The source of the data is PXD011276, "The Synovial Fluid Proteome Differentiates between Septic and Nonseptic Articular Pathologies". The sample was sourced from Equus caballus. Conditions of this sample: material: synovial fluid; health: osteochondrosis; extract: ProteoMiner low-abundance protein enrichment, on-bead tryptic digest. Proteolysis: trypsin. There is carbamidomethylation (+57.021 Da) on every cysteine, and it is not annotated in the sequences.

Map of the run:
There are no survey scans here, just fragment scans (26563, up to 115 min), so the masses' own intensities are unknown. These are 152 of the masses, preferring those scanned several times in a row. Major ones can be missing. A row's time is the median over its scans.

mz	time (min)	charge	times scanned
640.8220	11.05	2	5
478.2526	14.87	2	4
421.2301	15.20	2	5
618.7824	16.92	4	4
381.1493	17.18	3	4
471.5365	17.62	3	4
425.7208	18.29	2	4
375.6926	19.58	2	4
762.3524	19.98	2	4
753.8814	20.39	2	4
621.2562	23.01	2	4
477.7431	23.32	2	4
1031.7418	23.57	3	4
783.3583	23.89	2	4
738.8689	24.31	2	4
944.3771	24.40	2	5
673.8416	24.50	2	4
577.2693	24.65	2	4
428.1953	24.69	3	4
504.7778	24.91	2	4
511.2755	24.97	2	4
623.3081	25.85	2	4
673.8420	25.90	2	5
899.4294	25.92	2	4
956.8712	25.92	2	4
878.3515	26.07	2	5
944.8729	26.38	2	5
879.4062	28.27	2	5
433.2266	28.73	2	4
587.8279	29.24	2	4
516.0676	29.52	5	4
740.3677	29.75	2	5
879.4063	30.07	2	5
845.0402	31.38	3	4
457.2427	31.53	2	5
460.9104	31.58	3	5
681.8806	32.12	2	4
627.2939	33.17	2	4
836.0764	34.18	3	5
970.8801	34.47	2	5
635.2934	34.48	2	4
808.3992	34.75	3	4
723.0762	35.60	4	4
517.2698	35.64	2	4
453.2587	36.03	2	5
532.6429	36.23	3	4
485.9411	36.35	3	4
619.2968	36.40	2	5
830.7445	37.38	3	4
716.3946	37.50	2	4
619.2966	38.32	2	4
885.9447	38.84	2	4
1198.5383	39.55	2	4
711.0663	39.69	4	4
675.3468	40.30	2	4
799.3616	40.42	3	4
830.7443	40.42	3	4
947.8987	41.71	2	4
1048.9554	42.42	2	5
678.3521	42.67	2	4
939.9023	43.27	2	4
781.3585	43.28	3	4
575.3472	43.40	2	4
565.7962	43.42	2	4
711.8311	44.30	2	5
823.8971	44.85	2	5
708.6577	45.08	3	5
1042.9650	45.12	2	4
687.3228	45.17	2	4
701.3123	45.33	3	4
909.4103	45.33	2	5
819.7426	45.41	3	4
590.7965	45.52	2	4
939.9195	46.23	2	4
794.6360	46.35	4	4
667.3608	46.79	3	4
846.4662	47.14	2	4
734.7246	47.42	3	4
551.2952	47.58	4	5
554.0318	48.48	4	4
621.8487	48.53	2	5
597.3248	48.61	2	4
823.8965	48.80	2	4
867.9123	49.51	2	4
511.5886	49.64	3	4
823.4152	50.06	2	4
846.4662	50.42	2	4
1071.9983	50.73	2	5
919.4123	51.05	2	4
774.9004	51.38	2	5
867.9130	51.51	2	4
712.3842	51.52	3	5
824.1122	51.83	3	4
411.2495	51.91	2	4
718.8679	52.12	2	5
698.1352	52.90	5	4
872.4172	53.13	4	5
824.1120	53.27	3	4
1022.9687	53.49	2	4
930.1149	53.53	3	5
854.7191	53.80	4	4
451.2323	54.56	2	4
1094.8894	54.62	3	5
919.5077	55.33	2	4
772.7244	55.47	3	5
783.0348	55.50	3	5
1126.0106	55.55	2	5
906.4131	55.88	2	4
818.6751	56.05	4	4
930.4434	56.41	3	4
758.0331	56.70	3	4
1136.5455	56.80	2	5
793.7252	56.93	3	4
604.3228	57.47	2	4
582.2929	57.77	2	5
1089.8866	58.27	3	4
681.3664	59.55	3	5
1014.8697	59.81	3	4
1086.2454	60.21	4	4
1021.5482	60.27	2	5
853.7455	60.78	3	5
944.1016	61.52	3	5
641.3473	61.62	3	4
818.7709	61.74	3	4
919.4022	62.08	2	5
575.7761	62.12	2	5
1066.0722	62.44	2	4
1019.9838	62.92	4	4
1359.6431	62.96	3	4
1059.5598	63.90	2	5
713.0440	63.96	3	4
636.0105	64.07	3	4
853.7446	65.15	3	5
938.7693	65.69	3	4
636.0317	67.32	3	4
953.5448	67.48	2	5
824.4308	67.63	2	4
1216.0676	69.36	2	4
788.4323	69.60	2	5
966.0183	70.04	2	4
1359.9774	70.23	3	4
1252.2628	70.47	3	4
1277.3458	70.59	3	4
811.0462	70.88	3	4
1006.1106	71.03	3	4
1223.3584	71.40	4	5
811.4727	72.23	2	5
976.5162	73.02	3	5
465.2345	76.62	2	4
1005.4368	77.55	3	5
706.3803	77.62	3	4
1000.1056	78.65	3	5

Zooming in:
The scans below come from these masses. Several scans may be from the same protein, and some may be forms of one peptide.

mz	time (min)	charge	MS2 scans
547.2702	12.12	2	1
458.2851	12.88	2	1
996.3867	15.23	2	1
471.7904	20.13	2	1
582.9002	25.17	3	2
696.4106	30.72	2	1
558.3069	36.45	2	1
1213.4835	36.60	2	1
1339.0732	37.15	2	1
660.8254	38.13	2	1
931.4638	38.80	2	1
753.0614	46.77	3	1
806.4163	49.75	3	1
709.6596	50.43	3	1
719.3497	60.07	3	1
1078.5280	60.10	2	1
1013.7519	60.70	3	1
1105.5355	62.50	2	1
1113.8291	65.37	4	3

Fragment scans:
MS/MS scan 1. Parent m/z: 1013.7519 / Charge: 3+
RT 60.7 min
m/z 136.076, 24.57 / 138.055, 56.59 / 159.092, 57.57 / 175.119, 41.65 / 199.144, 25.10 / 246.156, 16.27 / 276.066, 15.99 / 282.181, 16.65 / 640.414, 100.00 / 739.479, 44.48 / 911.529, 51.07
Peaks accounted for: 175.119: y(1); 246.156: y(2); 640.414: y(6); 739.479: y(7); 911.529: y(9); 276.066: b(2); 282.181: internal-PAL; 159.092: imm W
Sequence: CDQGCNTEECGWDGLDCAGDVPALLAR, probability 0.60
From: Neurogenic locus notch homolog protein 3 (NOTCH3, A0A9L0TNV8), if the peptide is right

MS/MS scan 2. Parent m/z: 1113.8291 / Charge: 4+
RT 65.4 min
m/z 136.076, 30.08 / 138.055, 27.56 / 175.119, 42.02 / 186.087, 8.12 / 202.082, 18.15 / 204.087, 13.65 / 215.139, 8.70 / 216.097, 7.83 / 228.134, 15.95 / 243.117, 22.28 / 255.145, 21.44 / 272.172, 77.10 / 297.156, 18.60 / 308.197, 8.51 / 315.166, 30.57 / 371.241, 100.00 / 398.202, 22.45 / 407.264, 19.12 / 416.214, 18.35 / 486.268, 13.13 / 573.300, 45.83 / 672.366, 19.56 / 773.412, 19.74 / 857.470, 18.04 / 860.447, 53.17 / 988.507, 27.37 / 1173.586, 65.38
Peaks accounted for: nothing assigned
Sequence: no confident match

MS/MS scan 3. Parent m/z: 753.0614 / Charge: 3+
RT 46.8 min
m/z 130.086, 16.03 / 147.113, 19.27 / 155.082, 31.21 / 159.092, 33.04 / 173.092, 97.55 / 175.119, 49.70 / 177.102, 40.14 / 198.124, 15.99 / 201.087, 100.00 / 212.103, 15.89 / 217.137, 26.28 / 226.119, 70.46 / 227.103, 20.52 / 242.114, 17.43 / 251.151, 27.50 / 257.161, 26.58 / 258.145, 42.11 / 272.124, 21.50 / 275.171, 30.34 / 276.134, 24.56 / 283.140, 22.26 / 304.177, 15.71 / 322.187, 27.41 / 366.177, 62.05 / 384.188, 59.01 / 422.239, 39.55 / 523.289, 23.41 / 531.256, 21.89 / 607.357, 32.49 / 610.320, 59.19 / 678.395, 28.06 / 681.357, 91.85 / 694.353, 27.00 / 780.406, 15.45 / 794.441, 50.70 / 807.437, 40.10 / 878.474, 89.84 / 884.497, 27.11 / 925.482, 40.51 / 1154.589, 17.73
Peaks accounted for: 147.113: y(1); 275.171: y(2); 422.239: y(3); 523.289: y(4); 610.320: y(5); 681.357: y(6); 794.441: y(7); 925.482: y(8); 1154.589: y(11); 201.087: b(2); 272.124: b(3); 694.353: b(7); 807.437: b(8); 878.474: b(9); 130.086: y(1)-NH3; 257.161: y(2)-H2O; 258.145: y(2)-NH3; 780.406: b(16)-NH3++; 173.092: a(2); 198.124: internal-PQ-CO; 226.119: internal-PQ; 251.151: internal-LH; 276.134: internal-FQ; 283.140: internal-PQG; 322.187: internal-ALH; 384.188: internal-PQGT
Sequence: AEATALHLAPQGTAMIASTFQK, probability 0.99
From: TNF receptor associated factor 2 (TRAF2, A0A9L0R9Q4)

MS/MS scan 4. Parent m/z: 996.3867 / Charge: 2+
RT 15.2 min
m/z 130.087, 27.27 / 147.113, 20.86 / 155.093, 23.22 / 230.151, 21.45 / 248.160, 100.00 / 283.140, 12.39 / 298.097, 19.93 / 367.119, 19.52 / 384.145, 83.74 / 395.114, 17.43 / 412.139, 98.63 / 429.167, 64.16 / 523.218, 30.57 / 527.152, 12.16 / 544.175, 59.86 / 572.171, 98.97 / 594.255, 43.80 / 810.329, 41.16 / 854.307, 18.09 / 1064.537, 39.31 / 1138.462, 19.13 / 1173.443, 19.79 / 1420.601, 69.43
Peaks accounted for: 147.113: y(1); 248.160: y(2); 523.218: y(4); 594.255: y(5); 810.329: y(7); 1138.462: y(10); 1420.601: y(13); 412.139: b(4); 572.171: b(5); 854.307: b(8); 130.087: y(1)-NH3; 230.151: y(2)-H2O; 384.145: a(4); 544.175: a(5); 283.140: internal-PGQ; 298.097: internal-HC
Sequence: CGGHCPGQAQESEACDTK, probability 0.90
From: Complement factor properdin (CFP, F6SP74)

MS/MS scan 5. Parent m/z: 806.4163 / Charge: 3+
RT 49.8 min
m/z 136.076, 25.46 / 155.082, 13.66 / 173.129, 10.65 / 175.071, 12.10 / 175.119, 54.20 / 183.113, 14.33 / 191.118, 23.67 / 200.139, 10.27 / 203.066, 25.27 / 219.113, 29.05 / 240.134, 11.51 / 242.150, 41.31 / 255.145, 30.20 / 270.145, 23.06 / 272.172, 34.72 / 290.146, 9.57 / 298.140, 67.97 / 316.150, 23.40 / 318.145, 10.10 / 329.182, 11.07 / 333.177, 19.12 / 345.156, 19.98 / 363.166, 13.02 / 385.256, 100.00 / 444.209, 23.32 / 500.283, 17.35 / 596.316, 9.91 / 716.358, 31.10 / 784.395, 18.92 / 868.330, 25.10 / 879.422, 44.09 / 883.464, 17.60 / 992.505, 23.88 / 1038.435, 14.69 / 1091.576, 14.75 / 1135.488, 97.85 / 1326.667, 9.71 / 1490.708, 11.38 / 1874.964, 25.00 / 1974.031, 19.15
Peaks accounted for: 175.119: y(1); 272.172: y(2); 385.256: y(3); 500.283: y(4); 716.358: y(6); 879.422: y(7); 992.505: y(8); 1091.576: y(9); 1874.964: y(16); 1974.031: y(17); 203.066: b(2); 316.150: b(3); 444.209: b(4); 1326.667: b(12); 255.145: y(2)-NH3; 298.140: b(3)-H2O; 175.071: a(2); 242.150: internal-LQ; 329.182: internal-SLQ; 596.316: internal-PLRNN[Deamidated]; 136.076: imm Y
Sequence: DSLQVSTPLRNN[Deamidated]VIYSEDLPR, probability 0.50 / DSLQVSTPLRN[Deamidated]NVIYSEDLPR, probability 0.30 / DSLQVSTPLR[Deamidated]NNVIYSEDLPR, probability 0.15
These differ only in where the modification sits.
From: Vitamin K-dependent protein S (PROS1, A0A3Q2HAN3)

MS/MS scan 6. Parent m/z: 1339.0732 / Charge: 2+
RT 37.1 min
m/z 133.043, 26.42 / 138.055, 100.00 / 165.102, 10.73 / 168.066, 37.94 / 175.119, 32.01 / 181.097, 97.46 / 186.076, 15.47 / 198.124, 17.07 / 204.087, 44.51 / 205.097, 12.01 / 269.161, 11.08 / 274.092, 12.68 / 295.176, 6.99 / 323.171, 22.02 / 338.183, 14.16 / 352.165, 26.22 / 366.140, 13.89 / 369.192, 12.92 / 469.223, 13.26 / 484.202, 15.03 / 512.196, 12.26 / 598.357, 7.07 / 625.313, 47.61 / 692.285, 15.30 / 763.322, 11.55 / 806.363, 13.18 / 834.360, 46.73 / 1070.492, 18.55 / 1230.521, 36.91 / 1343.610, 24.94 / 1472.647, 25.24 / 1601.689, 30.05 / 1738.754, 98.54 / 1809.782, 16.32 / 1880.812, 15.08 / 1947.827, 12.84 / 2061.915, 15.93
Peaks accounted for: nothing assigned
Sequence: not identified

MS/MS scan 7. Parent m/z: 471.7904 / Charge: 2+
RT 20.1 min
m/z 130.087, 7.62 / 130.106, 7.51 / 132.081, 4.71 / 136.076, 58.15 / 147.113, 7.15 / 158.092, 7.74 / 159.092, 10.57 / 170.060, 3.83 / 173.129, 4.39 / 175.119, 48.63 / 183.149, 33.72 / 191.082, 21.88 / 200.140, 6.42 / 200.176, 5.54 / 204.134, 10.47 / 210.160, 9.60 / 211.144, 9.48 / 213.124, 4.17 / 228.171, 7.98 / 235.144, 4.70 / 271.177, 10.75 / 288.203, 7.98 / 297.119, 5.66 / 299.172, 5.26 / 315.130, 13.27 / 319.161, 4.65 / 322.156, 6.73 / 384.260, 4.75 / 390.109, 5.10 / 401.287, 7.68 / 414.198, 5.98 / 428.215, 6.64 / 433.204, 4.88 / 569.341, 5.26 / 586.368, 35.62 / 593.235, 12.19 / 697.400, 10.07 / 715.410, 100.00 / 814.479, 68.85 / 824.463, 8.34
Peaks accounted for: 175.119: y(1); 288.203: y(2); 401.287: y(3); 586.368: y(5); 715.410: y(6); 814.479: y(7); 228.171: b(2); 158.092: y(1)-NH3; 271.177: y(2)-NH3; 384.260: y(3)-NH3; 569.341: y(5)-NH3; 697.400: y(6)-H2O; 210.160: b(2)-H2O; 211.144: b(2)-NH3; 200.176: a(2); 297.119: internal-ENA-H2O; 299.172: internal-NAL; 315.130: internal-ENA; 414.198: internal-VENA; 428.215: internal-ENAL
Sequence: KVENALIR, probability 0.99
From: Vitamin K-dependent protein S (PROS1, A0A3Q2HAN3)

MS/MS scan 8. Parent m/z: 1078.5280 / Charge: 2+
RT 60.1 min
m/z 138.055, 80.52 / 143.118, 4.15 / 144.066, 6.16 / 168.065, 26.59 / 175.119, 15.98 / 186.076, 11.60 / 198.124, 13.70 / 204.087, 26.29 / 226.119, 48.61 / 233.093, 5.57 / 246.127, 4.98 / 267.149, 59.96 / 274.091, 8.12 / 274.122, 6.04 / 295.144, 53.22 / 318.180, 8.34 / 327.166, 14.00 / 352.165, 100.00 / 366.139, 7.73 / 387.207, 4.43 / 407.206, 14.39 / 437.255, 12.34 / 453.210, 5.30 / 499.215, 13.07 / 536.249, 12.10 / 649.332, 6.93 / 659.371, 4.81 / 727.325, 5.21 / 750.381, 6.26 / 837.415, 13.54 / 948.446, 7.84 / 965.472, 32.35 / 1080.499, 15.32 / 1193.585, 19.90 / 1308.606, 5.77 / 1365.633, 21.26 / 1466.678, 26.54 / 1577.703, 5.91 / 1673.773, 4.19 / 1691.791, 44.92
Peaks accounted for: 175.119: y(1); 407.206: y(3); 536.249: y(4); 649.332: y(5); 750.381: y(6); 837.415: y(7); 965.472: y(8); 1080.499: y(9); 1193.585: y(10); 1308.606: y(11); 1365.633: y(12); 1466.678: y(13); 1691.791: y(15); 295.144: b(2); 352.165: b(3); 948.446: y(8)-NH3; 1577.703: y(14)-NH3; 1673.773: y(15)-H2O; 267.149: a(2); 198.124: internal-PQ-CO; 226.119: internal-PQ; 318.180: internal-FGL; 327.166: internal-PQT; 499.215: internal-PQTGD
Sequence: FFGLPQTGDLDQSTIETMR, probability 0.90
From: 72 kDa type IV collagenase (MMP2, A0A3Q2H348)

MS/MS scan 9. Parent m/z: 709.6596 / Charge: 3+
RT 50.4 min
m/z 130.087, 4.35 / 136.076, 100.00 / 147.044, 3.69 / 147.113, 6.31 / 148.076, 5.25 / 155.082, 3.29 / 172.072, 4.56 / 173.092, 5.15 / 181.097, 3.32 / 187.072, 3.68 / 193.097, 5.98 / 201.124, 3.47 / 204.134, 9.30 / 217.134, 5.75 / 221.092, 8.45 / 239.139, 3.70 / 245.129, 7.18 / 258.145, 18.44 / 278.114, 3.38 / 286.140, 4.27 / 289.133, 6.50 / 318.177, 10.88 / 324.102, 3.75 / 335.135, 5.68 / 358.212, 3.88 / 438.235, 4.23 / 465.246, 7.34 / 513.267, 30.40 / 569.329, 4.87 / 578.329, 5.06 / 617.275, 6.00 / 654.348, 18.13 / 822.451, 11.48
Peaks accounted for: 147.113: y(1); 204.134: y(2); 318.177: y(3); 465.246: y(4); 578.329: y(5); 822.451: y(7); 221.092: b(2); 335.135: b(3); 130.087: y(1)-NH3; 193.097: a(2); 172.072: internal-GN; 187.072: internal-AD; 217.134: internal-FP-CO; 245.129: internal-FP; 289.133: internal-CK; 324.102: internal-YC; 358.212: internal-PFL; 136.076: imm Y
Sequence: YGNADGEYCKFPFLFNGK, probability 0.90
From: 72 kDa type IV collagenase (MMP2, A0A3Q2H348)

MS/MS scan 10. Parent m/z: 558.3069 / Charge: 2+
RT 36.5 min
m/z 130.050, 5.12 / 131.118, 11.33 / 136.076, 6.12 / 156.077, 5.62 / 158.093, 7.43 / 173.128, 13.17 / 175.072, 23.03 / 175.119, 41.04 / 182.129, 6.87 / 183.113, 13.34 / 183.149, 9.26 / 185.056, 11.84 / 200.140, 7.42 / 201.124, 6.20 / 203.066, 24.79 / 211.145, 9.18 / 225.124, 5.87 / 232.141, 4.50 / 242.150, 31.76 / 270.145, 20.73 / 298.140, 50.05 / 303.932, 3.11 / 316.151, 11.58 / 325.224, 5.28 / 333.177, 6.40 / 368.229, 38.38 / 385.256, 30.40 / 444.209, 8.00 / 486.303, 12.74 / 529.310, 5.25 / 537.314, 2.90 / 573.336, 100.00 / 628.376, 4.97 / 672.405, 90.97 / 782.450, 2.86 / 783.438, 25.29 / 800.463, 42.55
Peaks accounted for: 175.119: y(1); 385.256: y(3); 486.303: y(4); 573.336: y(5); 672.405: y(6); 800.463: y(7); 203.066: b(2); 316.151: b(3); 444.209: b(4); 158.093: y(1)-NH3; 368.229: y(3)-NH3; 782.450: y(7)-H2O; 783.438: y(7)-NH3; 185.056: b(2)-H2O; 298.140: b(3)-H2O; 175.072: a(2); 173.128: internal-SL-CO; 183.113: internal-SL-H2O; 183.149: internal-PL-CO; 201.124: internal-SL; 211.145: internal-PL; 242.150: internal-LQ
Sequence: DSLQVSTPLR, probability 0.99
From: Vitamin K-dependent protein S (PROS1, A0A3Q2HAN3)

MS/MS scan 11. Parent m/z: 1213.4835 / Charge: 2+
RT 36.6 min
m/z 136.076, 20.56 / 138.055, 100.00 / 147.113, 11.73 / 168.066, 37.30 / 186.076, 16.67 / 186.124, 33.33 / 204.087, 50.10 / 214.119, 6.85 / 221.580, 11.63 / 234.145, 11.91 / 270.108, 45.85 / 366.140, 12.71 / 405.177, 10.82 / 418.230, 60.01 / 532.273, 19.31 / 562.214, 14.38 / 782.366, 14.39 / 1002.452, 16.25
Peaks accounted for: 147.113: y(1); 234.145: y(2); 418.230: y(4); 532.273: y(5); 782.366: y(7); 1002.452: y(9); 214.119: b(2); 186.124: a(2); 270.108: internal-PGD; 562.214: internal-PGDYE; 136.076: imm Y
Sequence: NVPGDYECECAEGYSYNPSSK, probability 0.90
From: Vitamin K-dependent protein S (PROS1, A0A3Q2HAN3)

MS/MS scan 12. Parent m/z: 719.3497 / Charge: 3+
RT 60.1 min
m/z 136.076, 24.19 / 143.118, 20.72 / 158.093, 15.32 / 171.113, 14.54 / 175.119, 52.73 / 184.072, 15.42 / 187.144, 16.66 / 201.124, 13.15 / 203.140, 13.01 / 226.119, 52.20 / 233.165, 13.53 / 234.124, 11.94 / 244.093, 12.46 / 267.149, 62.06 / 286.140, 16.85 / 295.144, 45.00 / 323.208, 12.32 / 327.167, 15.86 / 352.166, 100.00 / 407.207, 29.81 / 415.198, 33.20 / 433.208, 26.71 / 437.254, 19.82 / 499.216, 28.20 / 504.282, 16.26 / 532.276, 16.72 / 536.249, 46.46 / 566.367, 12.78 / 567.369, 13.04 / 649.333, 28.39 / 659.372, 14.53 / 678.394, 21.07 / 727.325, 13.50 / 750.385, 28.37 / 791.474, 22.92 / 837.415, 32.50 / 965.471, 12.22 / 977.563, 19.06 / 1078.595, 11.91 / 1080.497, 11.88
Same neutral mass as scan 8, in a different charge state and at about the same time. Recurring here: scan 8's y(1), y(3), y(4), y(5), y(6), y(7), y(8) and y(9).
Peaks accounted for: 175.119: y(1); 407.207: y(3); 536.249: y(4); 649.333: y(5); 750.385: y(6); 837.415: y(7); 965.471: y(8); 1080.497: y(9); 295.144: b(2); 352.166: b(3); 158.093: y(1)-NH3; 267.149: a(2); 143.118: internal-GL-CO; 171.113: internal-GL; 226.119: internal-PQ; 244.093: internal-DQ; 286.140: internal-GDL; 327.167: internal-PQT; 499.216: internal-PQTGD
Sequence: FFGLPQTGDLDQSTIETMR, probability 0.99
From: 72 kDa type IV collagenase (MMP2, A0A3Q2H348)

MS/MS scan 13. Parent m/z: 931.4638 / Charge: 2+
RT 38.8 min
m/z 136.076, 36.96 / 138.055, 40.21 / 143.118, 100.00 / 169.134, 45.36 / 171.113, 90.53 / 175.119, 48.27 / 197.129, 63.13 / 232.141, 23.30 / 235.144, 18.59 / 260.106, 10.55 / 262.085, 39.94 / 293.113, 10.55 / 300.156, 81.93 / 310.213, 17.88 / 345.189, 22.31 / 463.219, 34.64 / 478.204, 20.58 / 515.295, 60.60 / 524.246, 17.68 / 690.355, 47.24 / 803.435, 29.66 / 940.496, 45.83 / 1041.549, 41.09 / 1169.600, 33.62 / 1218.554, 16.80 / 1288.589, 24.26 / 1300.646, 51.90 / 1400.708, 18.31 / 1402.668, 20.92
Peaks accounted for: 175.119: y(1); 690.355: y(7); 803.435: y(8); 940.496: y(9); 1041.549: y(10); 1169.600: y(11); 1300.646: y(12); 171.113: b(2); 300.156: b(3); 463.219: b(4); 143.118: a(2); 260.106: internal-MQ; 293.113: internal-EY; 136.076: imm Y
Sequence: GLEYVMQTHLTQAAGSR, probability 0.99
From: Collagen alpha-3(VI) chain (COL6A3, A0A5F5PTP6)

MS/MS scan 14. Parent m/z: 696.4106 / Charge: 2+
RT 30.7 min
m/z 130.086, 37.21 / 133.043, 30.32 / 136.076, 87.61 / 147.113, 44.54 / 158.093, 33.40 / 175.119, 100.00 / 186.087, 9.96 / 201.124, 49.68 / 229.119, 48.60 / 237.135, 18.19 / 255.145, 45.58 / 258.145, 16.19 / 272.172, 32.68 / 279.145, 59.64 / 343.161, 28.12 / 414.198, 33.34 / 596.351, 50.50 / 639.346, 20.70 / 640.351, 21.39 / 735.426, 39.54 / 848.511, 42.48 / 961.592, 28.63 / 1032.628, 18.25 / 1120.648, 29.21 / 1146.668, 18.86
Peaks accounted for: 175.119: y(1); 272.172: y(2); 596.351: y(5); 229.119: b(2); 343.161: b(3); 414.198: b(4); 1120.648: b(10); 158.093: y(1)-NH3; 255.145: y(2)-NH3; 735.426: y(6)-NH3; 848.511: y(7)-NH3; 961.592: y(8)-NH3; 1032.628: y(9)-NH3; 1146.668: y(10)-NH3; 201.124: a(2); 186.087: internal-NA
Sequence: VENALIRPINPR, probability 0.99
From: Vitamin K-dependent protein S (PROS1, A0A3Q2HAN3)

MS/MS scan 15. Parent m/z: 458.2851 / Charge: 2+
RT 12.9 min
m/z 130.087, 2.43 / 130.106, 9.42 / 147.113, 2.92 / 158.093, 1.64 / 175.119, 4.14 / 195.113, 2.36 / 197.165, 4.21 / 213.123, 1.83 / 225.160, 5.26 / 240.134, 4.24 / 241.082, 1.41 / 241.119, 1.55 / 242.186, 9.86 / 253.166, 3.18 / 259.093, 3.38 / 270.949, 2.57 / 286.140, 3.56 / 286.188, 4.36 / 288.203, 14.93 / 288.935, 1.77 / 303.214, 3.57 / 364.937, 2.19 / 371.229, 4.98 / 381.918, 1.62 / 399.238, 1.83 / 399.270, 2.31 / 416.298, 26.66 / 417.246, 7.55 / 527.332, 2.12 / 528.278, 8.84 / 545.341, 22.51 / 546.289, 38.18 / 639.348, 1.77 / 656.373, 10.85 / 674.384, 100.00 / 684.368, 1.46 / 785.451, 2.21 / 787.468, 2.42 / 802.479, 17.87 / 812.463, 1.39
Peaks accounted for: 175.119: y(1); 288.203: y(2); 417.246: y(3); 545.341: y(4); 674.384: y(5); 802.479: y(6); 242.186: b(2); 371.229: b(3); 158.093: y(1)-NH3; 399.238: y(3)-H2O; 527.332: y(4)-H2O; 656.373: y(5)-H2O; 785.451: y(6)-NH3; 225.160: b(2)-NH3
Sequence: LKEKEIR, probability 0.90 / LKEEIRK, probability 0.10
Another sequence also explains some of the peaks.

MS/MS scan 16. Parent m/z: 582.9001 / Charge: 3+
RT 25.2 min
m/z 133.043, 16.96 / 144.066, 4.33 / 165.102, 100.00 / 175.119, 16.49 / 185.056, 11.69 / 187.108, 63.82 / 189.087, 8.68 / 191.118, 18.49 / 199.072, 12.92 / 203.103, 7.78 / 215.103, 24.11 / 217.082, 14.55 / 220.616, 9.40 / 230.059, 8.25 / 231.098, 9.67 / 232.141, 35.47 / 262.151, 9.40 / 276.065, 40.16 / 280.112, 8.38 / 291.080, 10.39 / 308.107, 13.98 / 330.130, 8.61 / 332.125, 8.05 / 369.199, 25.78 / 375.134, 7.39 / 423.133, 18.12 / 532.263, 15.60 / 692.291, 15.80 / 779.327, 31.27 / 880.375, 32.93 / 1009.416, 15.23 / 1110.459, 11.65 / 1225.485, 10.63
Peaks accounted for: nothing assigned
Sequence: unidentified

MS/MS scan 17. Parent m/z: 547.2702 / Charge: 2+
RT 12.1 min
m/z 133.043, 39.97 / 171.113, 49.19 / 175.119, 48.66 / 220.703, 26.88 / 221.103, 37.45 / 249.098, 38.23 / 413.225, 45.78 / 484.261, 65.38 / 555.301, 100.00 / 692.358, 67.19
Peaks accounted for: 175.119: y(1); 413.225: y(3); 484.261: y(4); 555.301: y(5); 692.358: y(6); 171.113: b(2); 133.043: imm C(cam)
Sequence: LGACHAAHTR, probability 0.99
From: Neurogenic locus notch homolog protein 3 (NOTCH3, A0A9L0TNV8)

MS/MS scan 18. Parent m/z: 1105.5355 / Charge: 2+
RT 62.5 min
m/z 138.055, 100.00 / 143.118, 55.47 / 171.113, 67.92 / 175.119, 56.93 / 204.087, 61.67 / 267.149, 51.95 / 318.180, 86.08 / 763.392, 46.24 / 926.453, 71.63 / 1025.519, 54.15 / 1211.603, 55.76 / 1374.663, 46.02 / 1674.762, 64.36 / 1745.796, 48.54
Peaks accounted for: 175.119: y(1); 763.392: y(7); 926.453: y(8); 1025.519: y(9); 1211.603: y(10); 1374.663: y(11); 1674.762: y(14); 1745.796: y(15); 171.113: b(2); 318.180: b(3); 143.118: a(2)
Sequence: AVFFAGNEYWVYSASTLER, probability 0.99
From: 72 kDa type IV collagenase (MMP2, A0A3Q2H348)

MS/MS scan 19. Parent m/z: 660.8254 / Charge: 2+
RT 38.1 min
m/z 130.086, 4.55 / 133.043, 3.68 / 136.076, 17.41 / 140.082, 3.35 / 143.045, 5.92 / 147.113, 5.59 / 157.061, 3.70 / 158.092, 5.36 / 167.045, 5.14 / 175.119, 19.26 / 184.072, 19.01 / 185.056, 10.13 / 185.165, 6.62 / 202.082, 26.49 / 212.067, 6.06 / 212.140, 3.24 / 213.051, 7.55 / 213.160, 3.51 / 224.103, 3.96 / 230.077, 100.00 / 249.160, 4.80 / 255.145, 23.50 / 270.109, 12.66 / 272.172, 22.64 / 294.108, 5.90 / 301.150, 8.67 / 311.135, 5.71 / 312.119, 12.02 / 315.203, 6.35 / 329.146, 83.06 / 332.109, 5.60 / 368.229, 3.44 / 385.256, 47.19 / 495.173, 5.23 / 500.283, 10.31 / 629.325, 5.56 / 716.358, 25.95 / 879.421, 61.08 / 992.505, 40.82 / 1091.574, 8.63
Peaks accounted for: 175.119: y(1); 272.172: y(2); 385.256: y(3); 500.283: y(4); 629.325: y(5); 716.358: y(6); 879.421: y(7); 992.505: y(8); 1091.574: y(9); 230.077: b(2); 329.146: b(3); 158.092: y(1)-NH3; 255.145: y(2)-NH3; 368.229: y(3)-NH3; 212.067: b(2)-H2O; 213.051: b(2)-NH3; 311.135: b(3)-H2O; 312.119: b(3)-NH3; 202.082: a(2); 301.150: a(3); 185.165: internal-VI-CO; 213.160: internal-VI; 332.109: internal-SED; 495.173: internal-YSED; 136.076: imm Y
Sequence: NN[Deamidated]VIYSEDLPR, probability 0.55 / N[Deamidated]NVIYSEDLPR, probability 0.45
These differ only in where the modification sits.
From: Vitamin K-dependent protein S (PROS1, A0A3Q2HAN3)

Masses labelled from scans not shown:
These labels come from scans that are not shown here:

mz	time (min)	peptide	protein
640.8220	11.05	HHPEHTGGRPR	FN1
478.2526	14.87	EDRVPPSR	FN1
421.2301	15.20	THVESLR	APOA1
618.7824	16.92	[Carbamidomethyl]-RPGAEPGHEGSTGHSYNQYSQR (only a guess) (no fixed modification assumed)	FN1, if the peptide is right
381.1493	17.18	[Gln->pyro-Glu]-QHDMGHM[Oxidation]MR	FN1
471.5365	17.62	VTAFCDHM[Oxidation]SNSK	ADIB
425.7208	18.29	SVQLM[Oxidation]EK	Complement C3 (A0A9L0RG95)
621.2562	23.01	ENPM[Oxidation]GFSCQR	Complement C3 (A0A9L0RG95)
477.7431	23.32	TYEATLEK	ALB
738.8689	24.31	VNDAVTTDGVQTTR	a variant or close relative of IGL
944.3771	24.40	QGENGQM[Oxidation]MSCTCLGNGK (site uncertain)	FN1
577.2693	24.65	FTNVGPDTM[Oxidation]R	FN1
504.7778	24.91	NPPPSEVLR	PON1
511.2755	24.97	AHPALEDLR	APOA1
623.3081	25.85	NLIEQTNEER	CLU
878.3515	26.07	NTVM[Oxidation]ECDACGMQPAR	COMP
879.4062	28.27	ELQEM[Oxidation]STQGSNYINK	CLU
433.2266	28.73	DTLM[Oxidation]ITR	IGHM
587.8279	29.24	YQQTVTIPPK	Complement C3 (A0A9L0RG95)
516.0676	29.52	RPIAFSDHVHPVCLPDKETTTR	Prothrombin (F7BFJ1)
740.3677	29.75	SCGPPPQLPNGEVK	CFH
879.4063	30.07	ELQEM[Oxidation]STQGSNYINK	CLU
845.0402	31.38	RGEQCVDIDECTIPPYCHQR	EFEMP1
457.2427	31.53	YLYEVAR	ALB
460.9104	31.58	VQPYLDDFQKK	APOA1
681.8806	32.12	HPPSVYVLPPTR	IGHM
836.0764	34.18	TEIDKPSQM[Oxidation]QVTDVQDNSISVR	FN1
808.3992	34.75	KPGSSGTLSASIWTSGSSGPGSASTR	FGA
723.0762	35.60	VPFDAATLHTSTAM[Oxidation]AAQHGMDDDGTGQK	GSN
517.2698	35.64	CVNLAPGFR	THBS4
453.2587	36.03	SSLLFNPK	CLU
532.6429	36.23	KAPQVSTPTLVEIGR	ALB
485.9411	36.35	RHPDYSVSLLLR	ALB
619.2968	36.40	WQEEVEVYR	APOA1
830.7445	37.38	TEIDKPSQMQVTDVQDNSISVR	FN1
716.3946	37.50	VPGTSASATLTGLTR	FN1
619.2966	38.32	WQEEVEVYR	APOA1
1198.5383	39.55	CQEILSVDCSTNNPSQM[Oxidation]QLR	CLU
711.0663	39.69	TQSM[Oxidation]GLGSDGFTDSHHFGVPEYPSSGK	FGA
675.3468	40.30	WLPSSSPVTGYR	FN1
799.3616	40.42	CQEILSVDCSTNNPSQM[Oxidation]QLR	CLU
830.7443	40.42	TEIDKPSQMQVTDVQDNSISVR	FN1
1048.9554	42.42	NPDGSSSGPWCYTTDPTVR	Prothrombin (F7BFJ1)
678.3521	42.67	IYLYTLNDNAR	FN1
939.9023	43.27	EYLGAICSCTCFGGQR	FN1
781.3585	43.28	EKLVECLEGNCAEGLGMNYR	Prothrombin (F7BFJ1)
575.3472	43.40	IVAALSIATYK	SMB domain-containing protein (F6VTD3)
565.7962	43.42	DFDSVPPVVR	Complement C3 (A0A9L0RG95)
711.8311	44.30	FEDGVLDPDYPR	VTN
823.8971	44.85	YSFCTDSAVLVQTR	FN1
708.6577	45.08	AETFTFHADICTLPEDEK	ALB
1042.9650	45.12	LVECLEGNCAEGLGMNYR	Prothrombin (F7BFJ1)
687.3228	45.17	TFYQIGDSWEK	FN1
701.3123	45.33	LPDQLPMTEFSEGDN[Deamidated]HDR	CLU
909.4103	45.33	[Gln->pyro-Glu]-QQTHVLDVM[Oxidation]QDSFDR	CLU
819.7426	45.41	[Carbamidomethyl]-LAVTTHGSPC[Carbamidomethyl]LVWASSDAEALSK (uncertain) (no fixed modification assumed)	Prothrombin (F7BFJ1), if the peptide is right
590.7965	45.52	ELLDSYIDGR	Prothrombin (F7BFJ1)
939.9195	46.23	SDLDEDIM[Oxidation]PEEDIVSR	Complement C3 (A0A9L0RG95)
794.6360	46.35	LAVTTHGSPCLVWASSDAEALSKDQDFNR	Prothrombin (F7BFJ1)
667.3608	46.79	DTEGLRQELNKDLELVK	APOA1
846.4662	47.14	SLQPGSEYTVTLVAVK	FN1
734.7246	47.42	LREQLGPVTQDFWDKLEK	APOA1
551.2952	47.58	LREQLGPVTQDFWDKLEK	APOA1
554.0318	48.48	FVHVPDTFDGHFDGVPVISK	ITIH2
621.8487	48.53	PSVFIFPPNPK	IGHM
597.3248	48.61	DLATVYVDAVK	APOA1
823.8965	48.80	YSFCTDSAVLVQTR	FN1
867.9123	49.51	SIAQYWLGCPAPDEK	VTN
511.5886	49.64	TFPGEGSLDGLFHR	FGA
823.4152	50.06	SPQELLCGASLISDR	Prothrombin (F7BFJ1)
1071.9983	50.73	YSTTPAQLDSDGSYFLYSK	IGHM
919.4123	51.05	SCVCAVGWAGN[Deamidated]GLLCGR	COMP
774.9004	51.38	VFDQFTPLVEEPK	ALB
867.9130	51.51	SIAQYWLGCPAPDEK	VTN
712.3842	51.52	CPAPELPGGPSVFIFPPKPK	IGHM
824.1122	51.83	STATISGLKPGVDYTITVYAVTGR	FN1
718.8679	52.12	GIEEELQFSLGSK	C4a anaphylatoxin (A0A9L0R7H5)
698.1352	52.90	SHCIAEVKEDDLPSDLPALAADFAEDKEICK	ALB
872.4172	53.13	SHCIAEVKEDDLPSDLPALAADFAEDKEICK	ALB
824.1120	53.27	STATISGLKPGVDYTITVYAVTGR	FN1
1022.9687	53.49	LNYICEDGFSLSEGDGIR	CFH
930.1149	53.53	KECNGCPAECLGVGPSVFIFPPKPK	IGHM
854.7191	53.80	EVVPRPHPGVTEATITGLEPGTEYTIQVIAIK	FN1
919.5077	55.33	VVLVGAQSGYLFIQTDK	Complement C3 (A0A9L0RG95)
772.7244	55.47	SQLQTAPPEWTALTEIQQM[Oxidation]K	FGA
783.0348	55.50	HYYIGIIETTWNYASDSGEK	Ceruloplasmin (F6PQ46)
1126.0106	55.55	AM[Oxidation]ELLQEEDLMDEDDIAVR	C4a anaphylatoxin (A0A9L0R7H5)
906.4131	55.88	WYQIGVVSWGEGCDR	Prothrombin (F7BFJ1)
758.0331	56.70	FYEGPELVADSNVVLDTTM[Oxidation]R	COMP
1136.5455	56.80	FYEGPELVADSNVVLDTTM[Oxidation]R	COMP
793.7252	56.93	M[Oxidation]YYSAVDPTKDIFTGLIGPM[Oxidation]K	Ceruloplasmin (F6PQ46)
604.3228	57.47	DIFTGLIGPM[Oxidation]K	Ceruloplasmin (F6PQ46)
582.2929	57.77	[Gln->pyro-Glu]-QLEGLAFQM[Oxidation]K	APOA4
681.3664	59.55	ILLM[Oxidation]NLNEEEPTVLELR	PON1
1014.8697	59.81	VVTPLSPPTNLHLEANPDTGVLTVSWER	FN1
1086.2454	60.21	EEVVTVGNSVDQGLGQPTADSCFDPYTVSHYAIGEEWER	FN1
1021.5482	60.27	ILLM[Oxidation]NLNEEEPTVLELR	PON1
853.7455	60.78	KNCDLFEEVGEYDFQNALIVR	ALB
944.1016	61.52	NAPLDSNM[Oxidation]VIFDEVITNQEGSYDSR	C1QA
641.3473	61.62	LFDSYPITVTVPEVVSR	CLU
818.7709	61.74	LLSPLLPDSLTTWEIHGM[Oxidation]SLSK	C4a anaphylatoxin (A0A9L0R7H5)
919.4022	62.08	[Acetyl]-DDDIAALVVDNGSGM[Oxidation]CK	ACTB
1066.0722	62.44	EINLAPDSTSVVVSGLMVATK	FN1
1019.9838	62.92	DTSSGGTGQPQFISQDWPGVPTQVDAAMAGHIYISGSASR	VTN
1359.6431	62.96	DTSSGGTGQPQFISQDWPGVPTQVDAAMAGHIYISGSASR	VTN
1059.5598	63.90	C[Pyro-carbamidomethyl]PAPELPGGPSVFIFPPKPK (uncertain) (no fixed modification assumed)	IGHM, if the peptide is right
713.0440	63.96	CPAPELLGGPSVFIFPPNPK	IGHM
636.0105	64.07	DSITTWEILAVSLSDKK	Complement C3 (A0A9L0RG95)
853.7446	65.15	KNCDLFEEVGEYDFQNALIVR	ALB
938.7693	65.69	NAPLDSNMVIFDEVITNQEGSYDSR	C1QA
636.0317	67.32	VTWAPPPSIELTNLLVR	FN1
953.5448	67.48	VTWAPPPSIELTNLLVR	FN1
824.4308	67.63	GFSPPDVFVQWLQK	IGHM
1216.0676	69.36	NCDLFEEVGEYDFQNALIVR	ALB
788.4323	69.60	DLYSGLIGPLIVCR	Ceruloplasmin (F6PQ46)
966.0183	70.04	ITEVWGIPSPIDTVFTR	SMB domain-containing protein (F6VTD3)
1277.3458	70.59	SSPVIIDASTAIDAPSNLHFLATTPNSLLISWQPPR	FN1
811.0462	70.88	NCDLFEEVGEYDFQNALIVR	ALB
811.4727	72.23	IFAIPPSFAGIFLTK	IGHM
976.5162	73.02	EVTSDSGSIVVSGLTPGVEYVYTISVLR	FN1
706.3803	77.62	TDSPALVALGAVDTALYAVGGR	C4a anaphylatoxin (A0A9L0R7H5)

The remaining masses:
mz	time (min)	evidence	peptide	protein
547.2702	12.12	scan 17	LGACHAAHTR	NOTCH3
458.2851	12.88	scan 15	LKEKEIR	-
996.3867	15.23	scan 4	CGGHCPGQAQESEACDTK	CFP
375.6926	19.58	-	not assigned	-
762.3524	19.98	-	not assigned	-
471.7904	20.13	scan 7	KVENALIR	PROS1
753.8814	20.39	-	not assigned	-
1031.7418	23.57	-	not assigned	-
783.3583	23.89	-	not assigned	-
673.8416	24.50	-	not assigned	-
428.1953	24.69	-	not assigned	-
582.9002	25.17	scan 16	not assigned	-
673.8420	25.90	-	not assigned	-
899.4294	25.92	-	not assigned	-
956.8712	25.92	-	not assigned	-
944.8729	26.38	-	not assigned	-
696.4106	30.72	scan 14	VENALIRPINPR	PROS1
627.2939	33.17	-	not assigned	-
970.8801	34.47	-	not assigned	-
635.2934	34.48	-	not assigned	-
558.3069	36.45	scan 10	DSLQVSTPLR	PROS1
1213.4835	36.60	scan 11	NVPGDYECECAEGYSYNPSSK	PROS1
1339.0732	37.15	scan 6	not assigned	-
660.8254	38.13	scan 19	NN[Deamidated]VIYSEDLPR (site uncertain)	PROS1
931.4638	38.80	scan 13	GLEYVMQTHLTQAAGSR	COL6A3
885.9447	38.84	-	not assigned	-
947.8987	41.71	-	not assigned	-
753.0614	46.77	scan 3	AEATALHLAPQGTAMIASTFQK	TRAF2
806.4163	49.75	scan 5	DSLQVSTPLRNN[Deamidated]VIYSEDLPR (site uncertain)	PROS1
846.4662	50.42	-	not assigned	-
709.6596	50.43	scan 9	YGNADGEYCKFPFLFNGK	MMP2
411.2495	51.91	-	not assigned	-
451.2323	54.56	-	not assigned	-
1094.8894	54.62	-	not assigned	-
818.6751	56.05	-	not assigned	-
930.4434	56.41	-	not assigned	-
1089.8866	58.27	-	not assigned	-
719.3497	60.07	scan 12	FFGLPQTGDLDQSTIETMR	MMP2
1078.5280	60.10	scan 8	FFGLPQTGDLDQSTIETMR	MMP2
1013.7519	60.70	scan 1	CDQGCNTEECGWDGLDCAGDVPALLAR (uncertain)	NOTCH3, if the peptide is right
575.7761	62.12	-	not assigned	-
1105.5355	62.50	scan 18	AVFFAGNEYWVYSASTLER	MMP2
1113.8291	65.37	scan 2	not assigned	-
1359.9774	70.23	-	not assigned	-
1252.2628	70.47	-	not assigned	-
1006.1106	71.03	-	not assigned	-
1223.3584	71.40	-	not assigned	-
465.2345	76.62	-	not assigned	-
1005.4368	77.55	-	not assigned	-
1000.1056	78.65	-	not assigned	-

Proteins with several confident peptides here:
- Scans 5, 7, 10, 11, 14 and 19: 6 peptides of Vitamin K-dependent protein S (PROS1, A0A3Q2HAN3). These scans cover residues 456-476, 670-682 and 818-838 of its 912 residues.
- Scans 8, 9, 12 and 18: 3 peptides of 72 kDa type IV collagenase (MMP2, A0A3Q2H348). These scans cover residues 81-99, 226-243 and 531-549 of its 659 residues.